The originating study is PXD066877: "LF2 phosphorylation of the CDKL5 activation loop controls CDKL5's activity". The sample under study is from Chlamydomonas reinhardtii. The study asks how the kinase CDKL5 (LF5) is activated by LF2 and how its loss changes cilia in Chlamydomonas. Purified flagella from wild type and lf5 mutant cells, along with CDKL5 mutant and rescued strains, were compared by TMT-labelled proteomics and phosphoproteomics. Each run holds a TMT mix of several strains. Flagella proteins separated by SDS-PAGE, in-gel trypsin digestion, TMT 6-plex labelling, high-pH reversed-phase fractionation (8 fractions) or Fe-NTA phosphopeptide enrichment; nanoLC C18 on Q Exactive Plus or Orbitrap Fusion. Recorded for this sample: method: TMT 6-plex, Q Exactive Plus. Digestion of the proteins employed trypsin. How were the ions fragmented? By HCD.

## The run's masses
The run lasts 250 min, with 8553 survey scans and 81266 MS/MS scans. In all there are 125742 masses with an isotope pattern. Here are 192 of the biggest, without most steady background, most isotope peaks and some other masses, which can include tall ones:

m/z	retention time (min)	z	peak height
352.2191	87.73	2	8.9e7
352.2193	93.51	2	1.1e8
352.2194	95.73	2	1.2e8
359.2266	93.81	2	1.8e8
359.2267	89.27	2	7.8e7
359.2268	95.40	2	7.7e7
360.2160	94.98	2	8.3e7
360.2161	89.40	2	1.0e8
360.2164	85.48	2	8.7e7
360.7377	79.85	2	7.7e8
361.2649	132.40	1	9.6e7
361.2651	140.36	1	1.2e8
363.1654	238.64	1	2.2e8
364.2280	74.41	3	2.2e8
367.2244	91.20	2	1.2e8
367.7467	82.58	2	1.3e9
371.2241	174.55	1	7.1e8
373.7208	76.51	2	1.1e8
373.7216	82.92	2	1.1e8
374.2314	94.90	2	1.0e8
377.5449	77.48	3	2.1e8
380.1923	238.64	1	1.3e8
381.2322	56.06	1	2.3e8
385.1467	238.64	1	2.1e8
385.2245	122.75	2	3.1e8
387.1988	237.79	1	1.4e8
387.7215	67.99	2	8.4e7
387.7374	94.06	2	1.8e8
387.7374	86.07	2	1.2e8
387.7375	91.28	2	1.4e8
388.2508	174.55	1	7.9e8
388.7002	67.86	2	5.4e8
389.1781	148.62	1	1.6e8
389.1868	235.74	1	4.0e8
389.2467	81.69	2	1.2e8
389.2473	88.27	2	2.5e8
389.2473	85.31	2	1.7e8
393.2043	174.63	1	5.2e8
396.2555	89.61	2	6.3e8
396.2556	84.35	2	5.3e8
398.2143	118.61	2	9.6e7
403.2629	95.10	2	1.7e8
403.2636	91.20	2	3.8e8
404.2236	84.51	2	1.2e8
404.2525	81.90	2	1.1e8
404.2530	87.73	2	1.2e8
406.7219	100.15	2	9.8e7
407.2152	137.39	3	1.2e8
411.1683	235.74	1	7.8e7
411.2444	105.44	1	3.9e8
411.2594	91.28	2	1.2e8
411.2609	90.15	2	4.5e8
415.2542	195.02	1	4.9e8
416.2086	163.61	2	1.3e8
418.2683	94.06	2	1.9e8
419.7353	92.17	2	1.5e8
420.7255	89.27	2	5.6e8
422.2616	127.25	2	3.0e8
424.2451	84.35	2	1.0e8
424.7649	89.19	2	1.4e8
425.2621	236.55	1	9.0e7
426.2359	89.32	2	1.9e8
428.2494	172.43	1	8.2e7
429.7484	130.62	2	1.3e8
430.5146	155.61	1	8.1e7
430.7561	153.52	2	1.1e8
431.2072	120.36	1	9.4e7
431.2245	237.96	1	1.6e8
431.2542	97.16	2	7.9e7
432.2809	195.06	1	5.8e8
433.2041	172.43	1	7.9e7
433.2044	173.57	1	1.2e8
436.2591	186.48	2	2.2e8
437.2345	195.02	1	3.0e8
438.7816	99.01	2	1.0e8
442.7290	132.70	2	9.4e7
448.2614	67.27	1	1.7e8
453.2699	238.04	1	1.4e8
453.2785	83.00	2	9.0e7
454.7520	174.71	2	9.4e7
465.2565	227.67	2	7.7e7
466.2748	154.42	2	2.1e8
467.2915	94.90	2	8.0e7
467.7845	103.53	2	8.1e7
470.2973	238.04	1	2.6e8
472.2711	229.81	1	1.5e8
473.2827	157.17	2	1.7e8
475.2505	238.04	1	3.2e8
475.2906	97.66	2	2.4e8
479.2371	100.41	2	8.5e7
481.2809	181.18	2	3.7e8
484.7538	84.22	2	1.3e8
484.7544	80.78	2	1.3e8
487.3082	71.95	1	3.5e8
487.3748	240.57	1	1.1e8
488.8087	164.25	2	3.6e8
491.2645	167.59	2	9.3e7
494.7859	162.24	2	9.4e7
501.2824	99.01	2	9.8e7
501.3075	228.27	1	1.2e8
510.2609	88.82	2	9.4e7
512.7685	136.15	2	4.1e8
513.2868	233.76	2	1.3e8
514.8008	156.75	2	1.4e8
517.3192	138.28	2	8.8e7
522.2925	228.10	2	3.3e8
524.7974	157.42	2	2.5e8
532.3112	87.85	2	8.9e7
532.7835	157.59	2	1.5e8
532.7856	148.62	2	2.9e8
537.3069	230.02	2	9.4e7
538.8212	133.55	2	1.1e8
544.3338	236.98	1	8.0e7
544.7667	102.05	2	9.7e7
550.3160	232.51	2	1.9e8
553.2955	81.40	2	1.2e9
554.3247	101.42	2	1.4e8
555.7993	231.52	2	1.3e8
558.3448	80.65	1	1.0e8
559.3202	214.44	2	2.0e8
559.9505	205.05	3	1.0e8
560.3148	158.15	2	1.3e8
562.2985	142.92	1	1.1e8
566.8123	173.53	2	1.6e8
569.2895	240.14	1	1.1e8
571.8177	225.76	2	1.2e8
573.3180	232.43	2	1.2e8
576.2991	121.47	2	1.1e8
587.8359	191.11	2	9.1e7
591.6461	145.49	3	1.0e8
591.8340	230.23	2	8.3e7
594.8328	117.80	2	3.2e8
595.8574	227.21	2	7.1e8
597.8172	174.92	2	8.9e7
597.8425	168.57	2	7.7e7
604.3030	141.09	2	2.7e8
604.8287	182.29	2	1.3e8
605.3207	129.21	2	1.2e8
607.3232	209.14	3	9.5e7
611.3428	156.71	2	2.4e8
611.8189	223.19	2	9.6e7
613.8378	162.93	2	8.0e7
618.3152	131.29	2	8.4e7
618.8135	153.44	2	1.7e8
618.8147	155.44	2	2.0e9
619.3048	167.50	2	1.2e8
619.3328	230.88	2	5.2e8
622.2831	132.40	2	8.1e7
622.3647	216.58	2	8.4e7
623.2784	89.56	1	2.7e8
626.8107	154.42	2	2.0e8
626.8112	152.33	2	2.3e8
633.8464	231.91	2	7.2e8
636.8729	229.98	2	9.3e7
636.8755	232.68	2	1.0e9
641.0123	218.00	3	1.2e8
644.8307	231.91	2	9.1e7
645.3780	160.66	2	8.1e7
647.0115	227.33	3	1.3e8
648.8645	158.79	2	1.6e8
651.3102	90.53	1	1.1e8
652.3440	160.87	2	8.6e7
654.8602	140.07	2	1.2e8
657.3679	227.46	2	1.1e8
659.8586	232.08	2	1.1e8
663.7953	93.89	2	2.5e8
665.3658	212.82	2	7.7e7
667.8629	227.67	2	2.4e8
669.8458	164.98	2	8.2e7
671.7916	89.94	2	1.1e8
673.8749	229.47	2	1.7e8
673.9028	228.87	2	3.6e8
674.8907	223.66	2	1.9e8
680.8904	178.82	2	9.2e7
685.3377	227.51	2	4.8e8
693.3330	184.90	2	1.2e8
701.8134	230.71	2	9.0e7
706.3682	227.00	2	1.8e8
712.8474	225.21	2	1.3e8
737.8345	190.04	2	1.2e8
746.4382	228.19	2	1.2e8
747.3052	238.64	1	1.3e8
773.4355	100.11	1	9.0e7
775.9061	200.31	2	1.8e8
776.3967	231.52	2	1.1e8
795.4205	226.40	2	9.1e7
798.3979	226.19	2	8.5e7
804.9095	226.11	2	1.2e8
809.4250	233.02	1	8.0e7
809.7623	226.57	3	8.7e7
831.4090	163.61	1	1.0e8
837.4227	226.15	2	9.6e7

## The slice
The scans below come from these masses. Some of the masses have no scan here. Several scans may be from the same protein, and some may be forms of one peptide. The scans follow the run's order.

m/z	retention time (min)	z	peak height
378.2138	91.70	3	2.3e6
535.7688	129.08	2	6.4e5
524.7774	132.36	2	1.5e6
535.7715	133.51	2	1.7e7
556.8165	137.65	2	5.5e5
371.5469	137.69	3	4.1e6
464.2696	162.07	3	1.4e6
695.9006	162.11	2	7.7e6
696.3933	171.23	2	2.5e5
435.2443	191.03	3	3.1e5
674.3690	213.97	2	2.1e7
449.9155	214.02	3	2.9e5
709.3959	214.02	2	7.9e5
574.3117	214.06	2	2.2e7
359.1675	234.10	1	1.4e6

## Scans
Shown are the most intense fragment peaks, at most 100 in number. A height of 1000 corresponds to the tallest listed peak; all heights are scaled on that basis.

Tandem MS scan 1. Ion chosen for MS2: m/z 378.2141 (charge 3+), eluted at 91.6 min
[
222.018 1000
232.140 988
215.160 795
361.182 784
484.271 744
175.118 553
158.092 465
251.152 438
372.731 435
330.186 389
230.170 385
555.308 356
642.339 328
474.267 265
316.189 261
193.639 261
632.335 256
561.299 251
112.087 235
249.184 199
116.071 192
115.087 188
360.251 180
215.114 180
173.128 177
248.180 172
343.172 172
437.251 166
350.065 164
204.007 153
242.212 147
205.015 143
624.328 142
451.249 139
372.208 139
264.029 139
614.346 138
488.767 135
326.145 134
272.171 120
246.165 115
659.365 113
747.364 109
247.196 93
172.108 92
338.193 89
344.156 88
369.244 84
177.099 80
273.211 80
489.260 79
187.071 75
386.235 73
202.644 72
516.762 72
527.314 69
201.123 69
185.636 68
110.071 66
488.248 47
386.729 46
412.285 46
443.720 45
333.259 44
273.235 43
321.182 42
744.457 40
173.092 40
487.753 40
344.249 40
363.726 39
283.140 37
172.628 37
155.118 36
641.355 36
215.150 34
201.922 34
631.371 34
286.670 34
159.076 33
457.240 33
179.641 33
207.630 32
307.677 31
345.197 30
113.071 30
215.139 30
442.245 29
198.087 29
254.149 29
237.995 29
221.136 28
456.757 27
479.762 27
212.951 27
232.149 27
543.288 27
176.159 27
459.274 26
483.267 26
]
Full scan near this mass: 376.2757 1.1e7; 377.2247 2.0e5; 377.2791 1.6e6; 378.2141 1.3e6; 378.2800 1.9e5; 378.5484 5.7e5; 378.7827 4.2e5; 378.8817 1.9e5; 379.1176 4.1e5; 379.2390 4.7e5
Proposed sequence: (tmt)-RDASIEGR
Estimated probability: 99%
From: Dynein-1-alpha heavy chain, flagellar inner arm I1 complex (DHC1, Q9SMH3)
Peaks accounted for: 175.118 y1; 232.140 y2; 361.182 y3; 474.267 y4; 561.299 y5; 632.335 y6; 747.364 y7; 193.639 b1++; 251.152 b2++; 286.670 b3++; 659.365 b4; 330.186 b4++; 386.729 b5++; 451.249 b6++; 479.762 b7++; 158.092 y1-NH3; 215.114 y2-NH3; 343.172 y3-H2O; 344.156 y3-NH3; 457.240 y4-NH3; 543.288 y5-H2O; 484.271 b2-NH3; 555.308 b3-NH3; 641.355 b4-H2O; 642.339 b4-NH3; 321.182 b4-H2O++; 442.245 b6-H2O++; 631.371 a4; 372.208 parent-H2O+++; 159.076 int. AS; 173.128 int. SI-CO; 187.071 int. DA; 201.123 int. SI; 112.087 imm. R-NH3; 230.170 tag ion

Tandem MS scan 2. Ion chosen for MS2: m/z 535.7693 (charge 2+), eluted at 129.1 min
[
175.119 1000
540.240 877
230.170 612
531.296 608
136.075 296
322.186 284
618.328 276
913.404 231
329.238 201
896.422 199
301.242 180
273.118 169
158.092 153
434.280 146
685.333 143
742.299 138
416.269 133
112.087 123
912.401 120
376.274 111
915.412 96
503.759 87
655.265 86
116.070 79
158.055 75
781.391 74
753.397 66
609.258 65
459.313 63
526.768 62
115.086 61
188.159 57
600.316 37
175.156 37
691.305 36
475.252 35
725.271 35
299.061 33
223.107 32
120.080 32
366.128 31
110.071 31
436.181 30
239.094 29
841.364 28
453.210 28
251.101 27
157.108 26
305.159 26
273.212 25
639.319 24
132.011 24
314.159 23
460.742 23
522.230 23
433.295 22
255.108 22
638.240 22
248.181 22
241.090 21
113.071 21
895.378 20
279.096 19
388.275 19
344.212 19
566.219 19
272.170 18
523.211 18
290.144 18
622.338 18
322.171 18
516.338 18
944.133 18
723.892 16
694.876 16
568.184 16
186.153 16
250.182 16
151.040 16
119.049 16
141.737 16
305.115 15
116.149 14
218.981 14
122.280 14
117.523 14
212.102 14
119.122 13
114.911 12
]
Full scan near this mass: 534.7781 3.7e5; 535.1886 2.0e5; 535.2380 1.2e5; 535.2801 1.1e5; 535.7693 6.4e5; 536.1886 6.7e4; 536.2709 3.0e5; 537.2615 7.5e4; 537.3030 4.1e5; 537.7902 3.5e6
Proposed sequence: (tmt)-VSDSYDR
Estimated probability: 99%
From: Dynein-1-alpha heavy chain, flagellar inner arm I1 complex (DHC1, Q9SMH3)
Peaks accounted for: 175.119 y1; 290.144 y2; 453.210 y3; 540.240 y4; 655.265 y5; 742.299 y6; 329.238 b1; 416.269 b2; 531.296 b3; 618.328 b4; 781.391 b5; 896.422 b6; 157.108 y1-H2O; 158.092 y1-NH3; 273.118 y2-NH3; 436.181 y3-NH3; 522.230 y4-H2O; 523.211 y4-NH3; 638.240 y5-NH3; 725.271 y6-NH3; 600.316 b4-H2O; 301.242 a1; 388.275 a2; 753.397 a5; 526.768 parent-H2O++; 223.107 int. SY-CO; 251.101 int. SY; 279.096 int. YD; 366.128 int. DSY; 112.087 imm. R-NH3; 136.075 imm. Y; 230.170 tag ion

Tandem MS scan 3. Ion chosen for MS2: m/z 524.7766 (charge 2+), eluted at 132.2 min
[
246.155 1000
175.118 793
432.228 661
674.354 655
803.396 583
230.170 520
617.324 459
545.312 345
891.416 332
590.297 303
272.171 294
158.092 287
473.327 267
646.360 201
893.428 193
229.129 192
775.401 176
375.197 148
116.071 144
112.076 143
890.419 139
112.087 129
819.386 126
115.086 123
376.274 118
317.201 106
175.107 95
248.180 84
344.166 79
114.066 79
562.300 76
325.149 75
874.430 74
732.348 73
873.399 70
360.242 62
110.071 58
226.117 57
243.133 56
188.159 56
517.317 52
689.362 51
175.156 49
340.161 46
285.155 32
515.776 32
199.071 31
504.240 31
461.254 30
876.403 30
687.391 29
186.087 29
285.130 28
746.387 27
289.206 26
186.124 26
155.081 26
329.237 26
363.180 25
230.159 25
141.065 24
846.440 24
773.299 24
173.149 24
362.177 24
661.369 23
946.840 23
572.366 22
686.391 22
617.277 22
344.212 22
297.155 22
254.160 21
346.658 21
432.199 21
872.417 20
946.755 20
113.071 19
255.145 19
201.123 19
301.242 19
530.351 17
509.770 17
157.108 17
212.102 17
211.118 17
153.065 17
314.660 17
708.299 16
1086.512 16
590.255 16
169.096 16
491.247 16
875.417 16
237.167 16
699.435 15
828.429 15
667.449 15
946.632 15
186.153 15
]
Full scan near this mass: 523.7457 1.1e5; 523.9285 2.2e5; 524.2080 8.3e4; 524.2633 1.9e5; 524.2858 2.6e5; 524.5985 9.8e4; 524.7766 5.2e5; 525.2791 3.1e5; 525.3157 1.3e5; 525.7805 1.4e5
Proposed sequence: (tmt)-SDLEEAR
Estimated probability: 99%
From: Dynein-1-alpha heavy chain, flagellar inner arm I1 complex (DHC1, Q9SMH3)
Peaks accounted for: 175.118 y1; 246.155 y2; 375.197 y3; 504.240 y4; 617.324 y5; 732.348 y6; 317.201 b1; 432.228 b2; 545.312 b3; 674.354 b4; 803.396 b5; 874.430 b6; 157.108 y1-H2O; 158.092 y1-NH3; 229.129 y2-NH3; 289.206 a1; 517.317 a3; 646.360 a4; 775.401 a5; 846.440 a6; 243.133 int. LE; 112.087 imm. R-NH3; 230.170 tag ion

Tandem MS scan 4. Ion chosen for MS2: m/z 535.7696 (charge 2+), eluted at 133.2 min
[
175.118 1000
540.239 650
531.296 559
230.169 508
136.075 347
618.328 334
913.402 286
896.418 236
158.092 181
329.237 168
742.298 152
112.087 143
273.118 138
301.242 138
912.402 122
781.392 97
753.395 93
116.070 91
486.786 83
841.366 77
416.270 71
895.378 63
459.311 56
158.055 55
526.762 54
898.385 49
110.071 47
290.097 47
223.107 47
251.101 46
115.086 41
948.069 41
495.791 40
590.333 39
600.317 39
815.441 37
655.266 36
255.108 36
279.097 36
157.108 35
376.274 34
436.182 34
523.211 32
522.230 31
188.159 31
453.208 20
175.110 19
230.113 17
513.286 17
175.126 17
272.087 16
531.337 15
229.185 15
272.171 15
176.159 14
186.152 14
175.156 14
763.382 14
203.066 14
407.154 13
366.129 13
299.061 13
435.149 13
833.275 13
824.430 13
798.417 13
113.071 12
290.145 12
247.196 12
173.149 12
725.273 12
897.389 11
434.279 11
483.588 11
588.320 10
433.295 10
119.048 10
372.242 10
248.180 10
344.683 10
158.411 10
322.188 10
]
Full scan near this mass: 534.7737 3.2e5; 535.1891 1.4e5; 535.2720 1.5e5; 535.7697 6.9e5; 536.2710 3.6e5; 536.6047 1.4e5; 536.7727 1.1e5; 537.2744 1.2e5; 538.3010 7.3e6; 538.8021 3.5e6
Same precursor as scan 2, but 4 min later. The peaks in common include that scan's b5, b6, y1, y2, y3, y4, y5 and y6.
Proposed sequence: (tmt)-VSDSYDR
Estimated probability: 99%
From: Dynein-1-alpha heavy chain, flagellar inner arm I1 complex (DHC1, Q9SMH3)
Peaks accounted for: 175.118 y1; 290.145 y2; 453.208 y3; 540.239 y4; 655.266 y5; 742.298 y6; 329.237 b1; 416.270 b2; 531.296 b3; 618.328 b4; 781.392 b5; 896.418 b6; 157.108 y1-H2O; 158.092 y1-NH3; 273.118 y2-NH3; 436.182 y3-NH3; 522.230 y4-H2O; 523.211 y4-NH3; 725.273 y6-NH3; 513.286 b3-H2O; 600.317 b4-H2O; 763.382 b5-H2O; 301.242 a1; 590.333 a4; 753.395 a5; 526.762 parent-H2O++; 203.066 int. SD; 223.107 int. SY-CO; 251.101 int. SY; 272.087 int. SDS-H2O; 279.097 int. YD; 290.097 int. SDS; 366.129 int. DSY; 112.087 imm. R-NH3; 136.075 imm. Y; 230.169 tag ion

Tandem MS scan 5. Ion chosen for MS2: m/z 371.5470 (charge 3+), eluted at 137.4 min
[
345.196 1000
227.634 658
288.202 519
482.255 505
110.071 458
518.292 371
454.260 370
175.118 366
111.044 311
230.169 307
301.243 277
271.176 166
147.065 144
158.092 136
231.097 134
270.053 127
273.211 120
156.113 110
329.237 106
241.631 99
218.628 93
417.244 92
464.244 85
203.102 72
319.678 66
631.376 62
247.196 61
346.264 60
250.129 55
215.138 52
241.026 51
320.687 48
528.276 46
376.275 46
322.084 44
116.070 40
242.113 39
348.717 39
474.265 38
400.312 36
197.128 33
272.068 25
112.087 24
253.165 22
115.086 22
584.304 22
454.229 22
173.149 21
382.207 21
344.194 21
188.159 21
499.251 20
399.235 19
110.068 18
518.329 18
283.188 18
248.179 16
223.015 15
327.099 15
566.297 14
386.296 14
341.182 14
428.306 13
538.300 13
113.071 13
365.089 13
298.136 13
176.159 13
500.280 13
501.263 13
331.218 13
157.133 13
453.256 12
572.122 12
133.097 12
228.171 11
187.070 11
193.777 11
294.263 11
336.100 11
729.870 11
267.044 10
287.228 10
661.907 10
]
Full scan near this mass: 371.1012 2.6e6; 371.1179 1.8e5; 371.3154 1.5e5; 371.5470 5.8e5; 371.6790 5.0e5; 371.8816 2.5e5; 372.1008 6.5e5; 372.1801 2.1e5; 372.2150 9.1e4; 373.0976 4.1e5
Proposed sequence: (tmt)-DHITEIR
Estimated probability: 99%
From: Dynein-1-alpha heavy chain, flagellar inner arm I1 complex (DHC1, Q9SMH3)
Peaks accounted for: 175.118 y1; 288.202 y2; 417.244 y3; 518.292 y4; 631.376 y5; 345.196 b1; 482.255 b2; 241.631 b2++; 158.092 y1-NH3; 271.176 y2-NH3; 399.235 y3-H2O; 500.280 y4-H2O; 501.263 y4-NH3; 464.244 b2-H2O; 454.260 a2; 197.128 int. IT-H2O; 203.102 int. TE-CO; 215.138 int. IT; 231.097 int. TE; 110.071 imm. H; 112.087 imm. R-NH3; 230.169 tag ion

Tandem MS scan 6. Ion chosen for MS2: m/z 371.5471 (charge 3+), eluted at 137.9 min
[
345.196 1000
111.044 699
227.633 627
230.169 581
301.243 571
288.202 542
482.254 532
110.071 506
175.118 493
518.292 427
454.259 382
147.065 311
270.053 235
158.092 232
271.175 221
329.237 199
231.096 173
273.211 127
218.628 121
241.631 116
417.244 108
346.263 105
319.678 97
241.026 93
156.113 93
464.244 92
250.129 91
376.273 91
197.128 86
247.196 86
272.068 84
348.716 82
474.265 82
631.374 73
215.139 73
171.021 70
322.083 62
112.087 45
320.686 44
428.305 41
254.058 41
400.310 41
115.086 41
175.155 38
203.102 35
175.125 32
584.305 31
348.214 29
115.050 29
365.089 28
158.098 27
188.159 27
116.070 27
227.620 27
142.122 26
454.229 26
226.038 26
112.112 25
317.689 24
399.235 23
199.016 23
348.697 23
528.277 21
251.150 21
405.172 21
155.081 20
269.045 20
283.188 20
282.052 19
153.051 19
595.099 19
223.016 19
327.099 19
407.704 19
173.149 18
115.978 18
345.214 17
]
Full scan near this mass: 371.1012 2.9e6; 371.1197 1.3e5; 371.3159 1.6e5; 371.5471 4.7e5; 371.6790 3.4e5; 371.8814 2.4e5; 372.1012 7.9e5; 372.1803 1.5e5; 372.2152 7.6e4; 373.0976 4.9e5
The same precursor as scan 5. The peaks in common include that scan's b1, b2, b2++, y1, y2, y3, y4 and y5.
Proposed sequence: (tmt)-DHITEIR
Estimated probability: 99%
From: Dynein-1-alpha heavy chain, flagellar inner arm I1 complex (DHC1, Q9SMH3)
Peaks accounted for: 175.118 y1; 288.202 y2; 417.244 y3; 518.292 y4; 631.374 y5; 345.196 b1; 482.254 b2; 241.631 b2++; 348.697 b4++; 158.092 y1-NH3; 271.175 y2-NH3; 399.235 y3-H2O; 464.244 b2-H2O; 454.259 a2; 197.128 int. IT-H2O; 203.102 int. TE-CO; 215.139 int. IT; 231.096 int. TE; 251.150 int. HI; 110.071 imm. H; 112.087 imm. R-NH3; 230.169 tag ion

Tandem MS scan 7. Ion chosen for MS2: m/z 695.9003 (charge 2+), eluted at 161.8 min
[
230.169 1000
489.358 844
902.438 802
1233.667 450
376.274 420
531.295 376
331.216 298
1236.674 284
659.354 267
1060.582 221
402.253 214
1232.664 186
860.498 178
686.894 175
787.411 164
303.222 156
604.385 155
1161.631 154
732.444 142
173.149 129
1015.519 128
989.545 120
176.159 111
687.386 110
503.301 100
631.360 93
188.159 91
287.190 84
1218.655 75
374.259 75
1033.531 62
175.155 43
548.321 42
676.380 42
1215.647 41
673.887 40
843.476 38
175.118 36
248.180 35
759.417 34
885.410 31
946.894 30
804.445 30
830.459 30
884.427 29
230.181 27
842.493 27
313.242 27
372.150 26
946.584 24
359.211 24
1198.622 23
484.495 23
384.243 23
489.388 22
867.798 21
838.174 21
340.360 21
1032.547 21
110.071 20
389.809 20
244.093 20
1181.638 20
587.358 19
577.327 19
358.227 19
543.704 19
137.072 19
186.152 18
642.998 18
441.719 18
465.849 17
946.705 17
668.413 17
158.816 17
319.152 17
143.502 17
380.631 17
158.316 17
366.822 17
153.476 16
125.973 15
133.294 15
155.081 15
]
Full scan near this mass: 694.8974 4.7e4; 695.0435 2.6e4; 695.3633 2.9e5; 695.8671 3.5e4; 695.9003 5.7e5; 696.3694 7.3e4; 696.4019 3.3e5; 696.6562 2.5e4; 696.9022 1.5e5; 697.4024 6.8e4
Proposed sequence: (tmt)-TAEQQDLK(tmt)
Estimated probability: 99%
From: Dynein-1-alpha heavy chain, flagellar inner arm I1 complex (DHC1, Q9SMH3)
Peaks accounted for: 376.274 y1; 489.358 y2; 604.385 y3; 732.444 y4; 860.498 y5; 989.545 y6; 1060.582 y7; 331.216 b1; 402.253 b2; 531.295 b3; 659.354 b4; 787.411 b5; 902.438 b6; 1015.519 b7; 587.358 y3-NH3; 842.493 y5-H2O; 843.476 y5-NH3; 384.243 b2-H2O; 884.427 b6-H2O; 885.410 b6-NH3; 303.222 a1; 374.259 a2; 503.301 a3; 631.360 a4; 759.417 a5; 686.894 parent-H2O++; 687.386 parent-NH3++; 244.093 int. QD; 372.150 int. QQD; 230.169 tag ion

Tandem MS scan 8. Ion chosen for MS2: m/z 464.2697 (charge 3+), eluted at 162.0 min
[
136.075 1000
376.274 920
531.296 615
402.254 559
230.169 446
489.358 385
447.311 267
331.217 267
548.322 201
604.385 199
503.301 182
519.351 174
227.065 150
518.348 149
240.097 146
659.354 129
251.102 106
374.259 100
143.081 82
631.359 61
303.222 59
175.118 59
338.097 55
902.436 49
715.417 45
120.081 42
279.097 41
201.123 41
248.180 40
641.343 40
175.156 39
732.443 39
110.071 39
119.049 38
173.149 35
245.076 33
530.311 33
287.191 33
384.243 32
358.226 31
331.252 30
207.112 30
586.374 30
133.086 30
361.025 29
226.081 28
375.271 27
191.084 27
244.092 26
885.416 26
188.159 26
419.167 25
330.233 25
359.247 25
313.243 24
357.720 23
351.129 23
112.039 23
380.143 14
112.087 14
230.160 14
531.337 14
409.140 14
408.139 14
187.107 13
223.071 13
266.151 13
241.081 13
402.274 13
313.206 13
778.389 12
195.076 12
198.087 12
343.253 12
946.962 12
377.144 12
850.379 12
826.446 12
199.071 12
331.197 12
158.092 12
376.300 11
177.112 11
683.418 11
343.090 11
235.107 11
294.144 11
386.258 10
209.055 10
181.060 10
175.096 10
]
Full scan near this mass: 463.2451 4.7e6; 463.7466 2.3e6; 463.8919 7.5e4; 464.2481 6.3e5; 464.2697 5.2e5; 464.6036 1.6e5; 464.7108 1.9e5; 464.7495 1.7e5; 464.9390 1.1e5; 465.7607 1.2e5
Same neutral mass as scan 7, at another charge and at about the same time. The peaks in common include that scan's b2, b3, b4, b6, y1, y2, y3 and y4.
Proposed sequence: (tmt)-TAEQQDLK(tmt)
Estimated probability: 99%
From: Dynein-1-alpha heavy chain, flagellar inner arm I1 complex (DHC1, Q9SMH3)
Peaks accounted for: 376.274 y1; 489.358 y2; 604.385 y3; 732.443 y4; 331.217 b1; 402.254 b2; 531.296 b3; 659.354 b4; 902.436 b6; 359.247 y1-NH3; 586.374 y3-H2O; 715.417 y4-NH3; 357.720 y4-H2O++; 384.243 b2-H2O; 641.343 b4-H2O; 885.416 b6-NH3; 303.222 a1; 374.259 a2; 503.301 a3; 631.359 a4; 244.092 int. QD; 230.169 tag ion

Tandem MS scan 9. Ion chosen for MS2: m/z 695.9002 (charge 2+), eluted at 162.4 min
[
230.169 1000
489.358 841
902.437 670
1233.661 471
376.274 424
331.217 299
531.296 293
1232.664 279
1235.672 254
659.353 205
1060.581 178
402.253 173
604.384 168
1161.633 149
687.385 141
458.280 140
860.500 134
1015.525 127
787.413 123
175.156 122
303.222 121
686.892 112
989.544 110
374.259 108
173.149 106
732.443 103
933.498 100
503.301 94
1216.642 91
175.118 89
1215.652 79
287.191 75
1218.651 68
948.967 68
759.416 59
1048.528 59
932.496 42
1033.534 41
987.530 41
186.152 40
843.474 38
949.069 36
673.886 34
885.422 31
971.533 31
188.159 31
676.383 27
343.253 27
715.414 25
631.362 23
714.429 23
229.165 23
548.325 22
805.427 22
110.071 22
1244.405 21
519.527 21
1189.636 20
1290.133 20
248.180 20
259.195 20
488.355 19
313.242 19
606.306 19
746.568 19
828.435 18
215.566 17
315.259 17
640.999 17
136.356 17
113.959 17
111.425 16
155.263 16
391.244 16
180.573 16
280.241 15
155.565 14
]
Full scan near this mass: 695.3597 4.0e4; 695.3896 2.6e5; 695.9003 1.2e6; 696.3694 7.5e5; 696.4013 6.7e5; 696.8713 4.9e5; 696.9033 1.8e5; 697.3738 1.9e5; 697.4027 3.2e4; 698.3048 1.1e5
Same precursor as scan 7. Recurring here: that scan's b7, y1, y2, y3, y4, y5, y6 and y7.
Proposed sequence: (tmt)-TAEQQDLK(tmt)
Estimated probability: 99%
From: Dynein-1-alpha heavy chain, flagellar inner arm I1 complex (DHC1, Q9SMH3)
Peaks accounted for: 376.274 y1; 489.358 y2; 604.384 y3; 732.443 y4; 860.500 y5; 989.544 y6; 1060.581 y7; 331.217 b1; 402.253 b2; 531.296 b3; 659.353 b4; 787.413 b5; 902.437 b6; 1015.525 b7; 714.429 y4-H2O; 715.414 y4-NH3; 843.474 y5-NH3; 971.533 y6-H2O; 303.222 a1; 374.259 a2; 503.301 a3; 631.362 a4; 759.416 a5; 987.530 a7; 686.892 parent-H2O++; 687.385 parent-NH3++; 230.169 tag ion

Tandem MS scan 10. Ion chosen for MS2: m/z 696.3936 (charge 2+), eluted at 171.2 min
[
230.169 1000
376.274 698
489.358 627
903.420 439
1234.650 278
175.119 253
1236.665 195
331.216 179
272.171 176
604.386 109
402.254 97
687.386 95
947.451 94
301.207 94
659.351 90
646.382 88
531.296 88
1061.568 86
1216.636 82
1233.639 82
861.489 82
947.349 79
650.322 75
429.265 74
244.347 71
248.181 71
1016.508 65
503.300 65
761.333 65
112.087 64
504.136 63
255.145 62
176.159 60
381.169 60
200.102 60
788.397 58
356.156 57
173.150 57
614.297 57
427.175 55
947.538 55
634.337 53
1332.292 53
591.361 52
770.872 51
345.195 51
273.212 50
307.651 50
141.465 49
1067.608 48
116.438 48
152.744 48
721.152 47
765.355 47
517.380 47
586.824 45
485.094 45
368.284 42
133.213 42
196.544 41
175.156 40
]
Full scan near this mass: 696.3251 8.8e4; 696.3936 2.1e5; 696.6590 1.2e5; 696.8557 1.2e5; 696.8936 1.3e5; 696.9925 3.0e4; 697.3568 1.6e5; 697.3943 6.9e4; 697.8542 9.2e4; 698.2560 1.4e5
Compared with scan 8, the neutral mass is about 0.99 Da heavier. Shared peaks include that scan's b1, b2, b3, b4, y1, y2 and y3. Moved by the same mass: that scan's b6 to 903.420.
Proposed sequence: (tmt)-TAEQQ(deam)DLK(tmt)
Estimated probability: 95%
Other possibilities: (tmt)-TAEQ(deam)QDLK(tmt) 5%
From: Dynein-1-alpha heavy chain, flagellar inner arm I1 complex (DHC1, Q9SMH3)
Fragments explained for the leading candidate: 376.274 y1; 489.358 y2; 604.386 y3; 861.489 y5; 1061.568 y7; 331.216 b1; 402.254 b2; 531.296 b3; 659.351 b4; 788.397 b5; 903.420 b6; 1016.508 b7; 503.300 a3; 687.386 parent-H2O++; 230.169 tag ion

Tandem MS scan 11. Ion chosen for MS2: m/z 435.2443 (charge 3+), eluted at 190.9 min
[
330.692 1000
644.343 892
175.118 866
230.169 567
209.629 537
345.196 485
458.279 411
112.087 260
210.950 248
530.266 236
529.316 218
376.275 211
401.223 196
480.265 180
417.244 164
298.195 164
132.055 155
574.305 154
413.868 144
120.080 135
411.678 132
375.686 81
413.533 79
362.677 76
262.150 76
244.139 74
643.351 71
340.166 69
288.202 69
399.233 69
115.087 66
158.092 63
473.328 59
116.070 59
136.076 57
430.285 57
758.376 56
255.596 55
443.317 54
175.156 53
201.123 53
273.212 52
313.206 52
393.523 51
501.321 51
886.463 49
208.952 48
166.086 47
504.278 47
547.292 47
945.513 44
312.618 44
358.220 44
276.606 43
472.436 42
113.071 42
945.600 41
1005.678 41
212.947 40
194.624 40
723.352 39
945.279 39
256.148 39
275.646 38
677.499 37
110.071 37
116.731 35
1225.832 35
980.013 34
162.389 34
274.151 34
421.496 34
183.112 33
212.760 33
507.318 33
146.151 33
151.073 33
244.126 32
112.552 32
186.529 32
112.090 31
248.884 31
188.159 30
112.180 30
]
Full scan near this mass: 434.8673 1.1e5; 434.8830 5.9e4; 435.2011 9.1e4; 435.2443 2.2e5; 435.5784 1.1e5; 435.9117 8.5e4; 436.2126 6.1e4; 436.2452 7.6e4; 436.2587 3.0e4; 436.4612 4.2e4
Proposed sequence: (tmt)-DIADLESRR
Estimated probability: 99%
From: Dynein-1-alpha heavy chain, flagellar inner arm I1 complex (DHC1, Q9SMH3)
Peaks accounted for: 175.118 y1; 209.629 y3++; 547.292 y4; 274.151 y4++; 330.692 y5++; 480.265 y8++; 345.196 b1; 458.279 b2; 529.316 b3; 644.343 b4; 886.463 b6; 158.092 y1-NH3; 313.206 y2-H2O; 401.223 y3-NH3; 530.266 y4-NH3; 643.351 y5-NH3; 758.376 y6-NH3; 430.285 a2; 501.321 a3; 244.139 int. SR; 112.087 imm. R-NH3; 230.169 tag ion

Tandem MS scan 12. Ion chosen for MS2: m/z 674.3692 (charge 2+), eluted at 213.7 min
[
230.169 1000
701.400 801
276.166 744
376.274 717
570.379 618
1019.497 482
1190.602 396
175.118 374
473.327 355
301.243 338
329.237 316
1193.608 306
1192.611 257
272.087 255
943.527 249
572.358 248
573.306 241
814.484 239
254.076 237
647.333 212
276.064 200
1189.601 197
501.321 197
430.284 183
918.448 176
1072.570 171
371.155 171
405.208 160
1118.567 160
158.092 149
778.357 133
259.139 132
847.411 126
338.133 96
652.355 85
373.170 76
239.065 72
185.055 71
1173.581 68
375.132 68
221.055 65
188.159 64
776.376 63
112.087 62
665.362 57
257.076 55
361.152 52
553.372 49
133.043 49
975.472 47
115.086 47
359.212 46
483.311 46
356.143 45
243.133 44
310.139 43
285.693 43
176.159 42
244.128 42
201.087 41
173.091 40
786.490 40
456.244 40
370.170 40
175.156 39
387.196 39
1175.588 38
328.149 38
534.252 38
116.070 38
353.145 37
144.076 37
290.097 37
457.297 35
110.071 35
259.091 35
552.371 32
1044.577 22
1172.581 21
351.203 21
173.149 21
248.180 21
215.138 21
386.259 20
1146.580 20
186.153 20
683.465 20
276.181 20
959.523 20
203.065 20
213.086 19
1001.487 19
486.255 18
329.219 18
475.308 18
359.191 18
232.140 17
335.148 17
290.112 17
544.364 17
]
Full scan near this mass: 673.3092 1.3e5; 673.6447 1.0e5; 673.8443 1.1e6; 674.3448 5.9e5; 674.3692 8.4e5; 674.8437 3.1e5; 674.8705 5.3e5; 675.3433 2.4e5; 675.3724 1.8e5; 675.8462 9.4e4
Proposed sequence: (tmt)-VTAAEIEETR
Estimated probability: 99%
From: Dynein-1-alpha heavy chain, flagellar inner arm I1 complex (DHC1, Q9SMH3)
Peaks accounted for: 175.118 y1; 276.166 y2; 405.208 y3; 534.252 y4; 647.333 y5; 776.376 y6; 847.411 y7; 918.448 y8; 1019.497 y9; 329.237 b1; 430.284 b2; 501.321 b3; 572.358 b4; 701.400 b5; 814.484 b6; 943.527 b7; 1072.570 b8; 158.092 y1-NH3; 259.139 y2-NH3; 387.196 y3-H2O; 1001.487 y9-H2O; 483.311 b3-H2O; 301.243 a1; 473.327 a3; 544.364 a4; 786.490 a6; 1044.577 a8; 665.362 parent-H2O++; 173.091 int. TA; 201.087 int. AE; 215.138 int. EI-CO; 243.133 int. EI; 244.128 int. TAA; 259.091 int. EE; 373.170 int. TAAE; 112.087 imm. R-NH3; 230.169 tag ion

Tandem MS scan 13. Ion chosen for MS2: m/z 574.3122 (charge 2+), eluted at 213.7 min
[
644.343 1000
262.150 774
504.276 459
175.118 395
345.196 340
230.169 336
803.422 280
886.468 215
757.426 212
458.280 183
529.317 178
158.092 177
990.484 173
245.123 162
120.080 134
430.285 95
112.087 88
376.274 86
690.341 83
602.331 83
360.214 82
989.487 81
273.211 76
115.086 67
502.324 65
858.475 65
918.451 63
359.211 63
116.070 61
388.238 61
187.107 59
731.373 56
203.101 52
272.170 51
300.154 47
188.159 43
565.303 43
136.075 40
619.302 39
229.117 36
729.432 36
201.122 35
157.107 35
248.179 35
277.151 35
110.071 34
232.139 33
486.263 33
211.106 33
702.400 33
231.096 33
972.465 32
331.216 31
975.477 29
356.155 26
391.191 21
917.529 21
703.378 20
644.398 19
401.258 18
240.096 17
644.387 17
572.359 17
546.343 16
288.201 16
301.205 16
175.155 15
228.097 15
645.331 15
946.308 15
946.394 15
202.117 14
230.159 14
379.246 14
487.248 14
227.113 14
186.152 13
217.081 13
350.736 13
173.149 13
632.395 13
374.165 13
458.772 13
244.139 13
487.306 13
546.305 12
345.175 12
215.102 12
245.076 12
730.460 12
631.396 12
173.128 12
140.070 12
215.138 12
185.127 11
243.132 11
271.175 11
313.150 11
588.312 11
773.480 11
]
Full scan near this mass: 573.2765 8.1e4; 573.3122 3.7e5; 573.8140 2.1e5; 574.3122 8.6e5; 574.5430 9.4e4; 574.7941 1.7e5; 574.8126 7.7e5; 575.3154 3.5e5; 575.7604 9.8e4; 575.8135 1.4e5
Against scan 11, the neutral mass is about 156.10 Da lighter. The peaks in common include that scan's b1, b2, b3, b4, b6 and y1. Moved by the same mass: scan 11's y4 to 391.191 (y3 here).
Proposed sequence: (tmt)-DIADLESR
Estimated probability: 99%
From: Dynein-1-alpha heavy chain, flagellar inner arm I1 complex (DHC1, Q9SMH3)
Peaks accounted for: 175.118 y1; 262.150 y2; 391.191 y3; 504.276 y4; 619.302 y5; 690.341 y6; 803.422 y7; 345.196 b1; 458.280 b2; 529.317 b3; 644.343 b4; 757.426 b5; 886.468 b6; 157.107 y1-H2O; 158.092 y1-NH3; 244.139 y2-H2O; 245.123 y2-NH3; 374.165 y3-NH3; 486.263 y4-H2O; 487.248 y4-NH3; 430.285 a2; 729.432 a5; 858.475 a6; 565.303 parent-H2O++; 185.127 int. IA; 201.122 int. DL-CO; 215.138 int. LE-CO; 217.081 int. ES; 229.117 int. DL; 243.132 int. LE; 300.154 int. IAD; 112.087 imm. R-NH3; 230.169 tag ion

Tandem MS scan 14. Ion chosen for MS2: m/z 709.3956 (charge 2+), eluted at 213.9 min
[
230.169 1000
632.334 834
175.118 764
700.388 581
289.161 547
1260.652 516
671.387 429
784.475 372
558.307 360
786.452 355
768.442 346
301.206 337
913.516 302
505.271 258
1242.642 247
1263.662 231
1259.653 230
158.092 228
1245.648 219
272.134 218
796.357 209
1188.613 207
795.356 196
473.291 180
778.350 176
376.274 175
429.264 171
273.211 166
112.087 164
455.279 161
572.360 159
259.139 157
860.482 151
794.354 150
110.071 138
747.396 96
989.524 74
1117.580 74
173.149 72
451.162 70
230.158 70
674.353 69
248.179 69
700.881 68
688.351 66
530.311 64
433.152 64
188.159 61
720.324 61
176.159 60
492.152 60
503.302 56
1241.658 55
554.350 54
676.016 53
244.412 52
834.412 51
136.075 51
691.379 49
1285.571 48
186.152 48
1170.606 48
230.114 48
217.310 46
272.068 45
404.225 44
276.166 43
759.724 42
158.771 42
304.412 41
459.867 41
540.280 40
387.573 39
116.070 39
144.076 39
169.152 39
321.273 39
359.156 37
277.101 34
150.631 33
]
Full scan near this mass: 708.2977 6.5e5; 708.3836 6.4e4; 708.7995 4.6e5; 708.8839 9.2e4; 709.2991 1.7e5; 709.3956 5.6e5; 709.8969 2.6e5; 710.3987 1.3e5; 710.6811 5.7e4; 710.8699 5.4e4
Proposed sequence: (tmt)-AQELIETGATR
Estimated probability: 99%
From: Dynein-1-alpha heavy chain, flagellar inner arm I1 complex (DHC1, Q9SMH3)
Peaks accounted for: 175.118 y1; 276.166 y2; 404.225 y4; 505.271 y5; 747.396 y7; 860.482 y8; 989.524 y9; 1117.580 y10; 301.206 b1; 429.264 b2; 558.307 b3; 671.387 b4; 784.475 b5; 913.516 b6; 158.092 y1-NH3; 259.139 y2-NH3; 273.211 a1; 530.311 a3; 700.388 parent-H2O++; 700.881 parent-NH3++; 230.114 int. TGA; 359.156 int. ETGA; 112.087 imm. R-NH3; 230.169 tag ion

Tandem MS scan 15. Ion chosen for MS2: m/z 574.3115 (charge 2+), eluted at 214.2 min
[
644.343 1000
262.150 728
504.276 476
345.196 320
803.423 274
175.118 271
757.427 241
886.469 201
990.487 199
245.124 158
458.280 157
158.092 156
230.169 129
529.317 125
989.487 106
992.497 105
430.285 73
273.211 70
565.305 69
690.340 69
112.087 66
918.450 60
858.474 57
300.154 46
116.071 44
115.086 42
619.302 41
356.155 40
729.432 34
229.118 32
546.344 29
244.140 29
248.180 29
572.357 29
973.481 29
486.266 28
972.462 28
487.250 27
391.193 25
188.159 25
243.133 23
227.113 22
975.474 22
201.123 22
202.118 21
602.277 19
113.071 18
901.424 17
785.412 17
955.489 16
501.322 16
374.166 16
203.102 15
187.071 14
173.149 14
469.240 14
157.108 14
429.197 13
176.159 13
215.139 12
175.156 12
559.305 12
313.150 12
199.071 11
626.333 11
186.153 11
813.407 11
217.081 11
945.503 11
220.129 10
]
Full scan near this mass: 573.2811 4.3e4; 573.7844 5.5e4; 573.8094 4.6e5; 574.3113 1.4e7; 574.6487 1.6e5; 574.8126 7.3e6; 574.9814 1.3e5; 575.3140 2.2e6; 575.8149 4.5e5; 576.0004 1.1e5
Same precursor as scan 13. Shared peaks include scan 13's b6, y1, y2, y3, y4, y5, y6 and y7.
Proposed sequence: (tmt)-DIADLESR
Estimated probability: 99%
From: Dynein-1-alpha heavy chain, flagellar inner arm I1 complex (DHC1, Q9SMH3)
Peaks accounted for: 175.118 y1; 262.150 y2; 391.193 y3; 504.276 y4; 619.302 y5; 690.340 y6; 803.423 y7; 345.196 b1; 458.280 b2; 529.317 b3; 644.343 b4; 757.427 b5; 886.469 b6; 157.108 y1-H2O; 158.092 y1-NH3; 244.140 y2-H2O; 245.124 y2-NH3; 374.166 y3-NH3; 486.266 y4-H2O; 487.250 y4-NH3; 602.277 y5-NH3; 785.412 y7-H2O; 626.333 b4-H2O; 955.489 b7-H2O; 430.285 a2; 501.322 a3; 729.432 a5; 858.474 a6; 565.305 parent-H2O++; 187.071 int. AD; 199.071 int. ES-H2O; 201.123 int. DL-CO; 215.139 int. LE-CO; 217.081 int. ES; 229.118 int. DL; 243.133 int. LE; 300.154 int. IAD; 429.197 int. ADLE; 112.087 imm. R-NH3; 230.169 tag ion

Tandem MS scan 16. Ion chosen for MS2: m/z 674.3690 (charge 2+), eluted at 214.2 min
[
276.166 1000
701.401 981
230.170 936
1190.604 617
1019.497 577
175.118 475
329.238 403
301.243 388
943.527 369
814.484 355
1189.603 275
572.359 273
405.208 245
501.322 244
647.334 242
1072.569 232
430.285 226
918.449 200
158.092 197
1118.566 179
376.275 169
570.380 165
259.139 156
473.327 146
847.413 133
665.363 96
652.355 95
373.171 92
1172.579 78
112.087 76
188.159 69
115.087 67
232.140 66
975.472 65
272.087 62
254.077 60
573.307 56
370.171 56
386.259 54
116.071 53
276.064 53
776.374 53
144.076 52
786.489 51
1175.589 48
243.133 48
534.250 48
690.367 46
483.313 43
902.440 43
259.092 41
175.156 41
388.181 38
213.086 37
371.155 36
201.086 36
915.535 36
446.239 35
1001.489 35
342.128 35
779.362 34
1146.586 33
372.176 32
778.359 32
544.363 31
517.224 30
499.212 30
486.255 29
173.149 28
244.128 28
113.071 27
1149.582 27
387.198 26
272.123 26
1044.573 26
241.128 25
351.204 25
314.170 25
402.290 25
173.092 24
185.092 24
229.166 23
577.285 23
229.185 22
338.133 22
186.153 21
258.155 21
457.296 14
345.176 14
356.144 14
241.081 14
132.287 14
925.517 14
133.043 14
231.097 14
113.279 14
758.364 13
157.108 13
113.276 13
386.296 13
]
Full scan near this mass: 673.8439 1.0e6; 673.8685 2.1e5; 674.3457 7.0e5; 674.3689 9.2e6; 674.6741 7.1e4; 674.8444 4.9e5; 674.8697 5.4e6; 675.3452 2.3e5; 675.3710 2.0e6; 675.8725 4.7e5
Same precursor as scan 12. The peaks in common include that scan's y2, y3, y4, y5, y6, y7, y8 and y9.
Proposed sequence: (tmt)-VTAAEIEETR
Estimated probability: 99%
From: Dynein-1-alpha heavy chain, flagellar inner arm I1 complex (DHC1, Q9SMH3)
Peaks accounted for: 175.118 y1; 276.166 y2; 405.208 y3; 534.250 y4; 647.334 y5; 776.374 y6; 847.413 y7; 918.449 y8; 1019.497 y9; 329.238 b1; 430.285 b2; 501.322 b3; 572.359 b4; 701.401 b5; 814.484 b6; 943.527 b7; 1072.569 b8; 157.108 y1-H2O; 158.092 y1-NH3; 258.155 y2-H2O; 259.139 y2-NH3; 387.198 y3-H2O; 388.181 y3-NH3; 517.224 y4-NH3; 758.364 y6-H2O; 1001.489 y9-H2O; 483.313 b3-H2O; 925.517 b7-H2O; 301.243 a1; 402.290 a2; 473.327 a3; 544.363 a4; 786.489 a6; 915.535 a7; 1044.573 a8; 665.363 parent-H2O++; 173.092 int. TA; 201.086 int. AE; 213.086 int. ET-H2O; 231.097 int. ET; 241.081 int. EE-H2O; 243.133 int. EI; 244.128 int. TAA; 259.092 int. EE; 272.123 int. AAE; 314.170 int. AEI; 372.176 int. EIE; 373.171 int. TAAE; 112.087 imm. R-NH3; 230.170 tag ion

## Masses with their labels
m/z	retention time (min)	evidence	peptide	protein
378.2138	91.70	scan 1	(tmt)-RDASIEGR	DHC1
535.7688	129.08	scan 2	(tmt)-VSDSYDR	DHC1
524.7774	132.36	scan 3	(tmt)-SDLEEAR	DHC1
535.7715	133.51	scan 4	(tmt)-VSDSYDR	DHC1
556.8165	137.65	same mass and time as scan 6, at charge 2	(tmt)-DHITEIR	DHC1
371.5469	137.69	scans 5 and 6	(tmt)-DHITEIR	DHC1
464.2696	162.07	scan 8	(tmt)-TAEQQDLK(tmt)	DHC1
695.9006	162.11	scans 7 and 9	(tmt)-TAEQQDLK(tmt)	DHC1
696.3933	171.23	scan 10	(tmt)-TAEQQ(deam)DLK(tmt) (site uncertain)	DHC1
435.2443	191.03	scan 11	(tmt)-DIADLESRR	DHC1
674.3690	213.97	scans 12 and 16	(tmt)-VTAAEIEETR	DHC1
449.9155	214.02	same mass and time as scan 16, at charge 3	(tmt)-VTAAEIEETR	DHC1
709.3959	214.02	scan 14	(tmt)-AQELIETGATR	DHC1
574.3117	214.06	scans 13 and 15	(tmt)-DIADLESR	DHC1
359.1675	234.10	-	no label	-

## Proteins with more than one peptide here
- Scans 1, 2, 3, 4, 5, 6, 7, 8, 9, 10, 11, 12, 13, 14, 15 and 16: 9 peptides of Dynein-1-alpha heavy chain, flagellar inner arm I1 complex (DHC1, Q9SMH3). These scans cover residues 3289-3295, 3443-3450, 3480-3488, 3713-3719, 3780-3789, 3836-3843, 4073-4083 and 4247-4253 of its 4625 residues.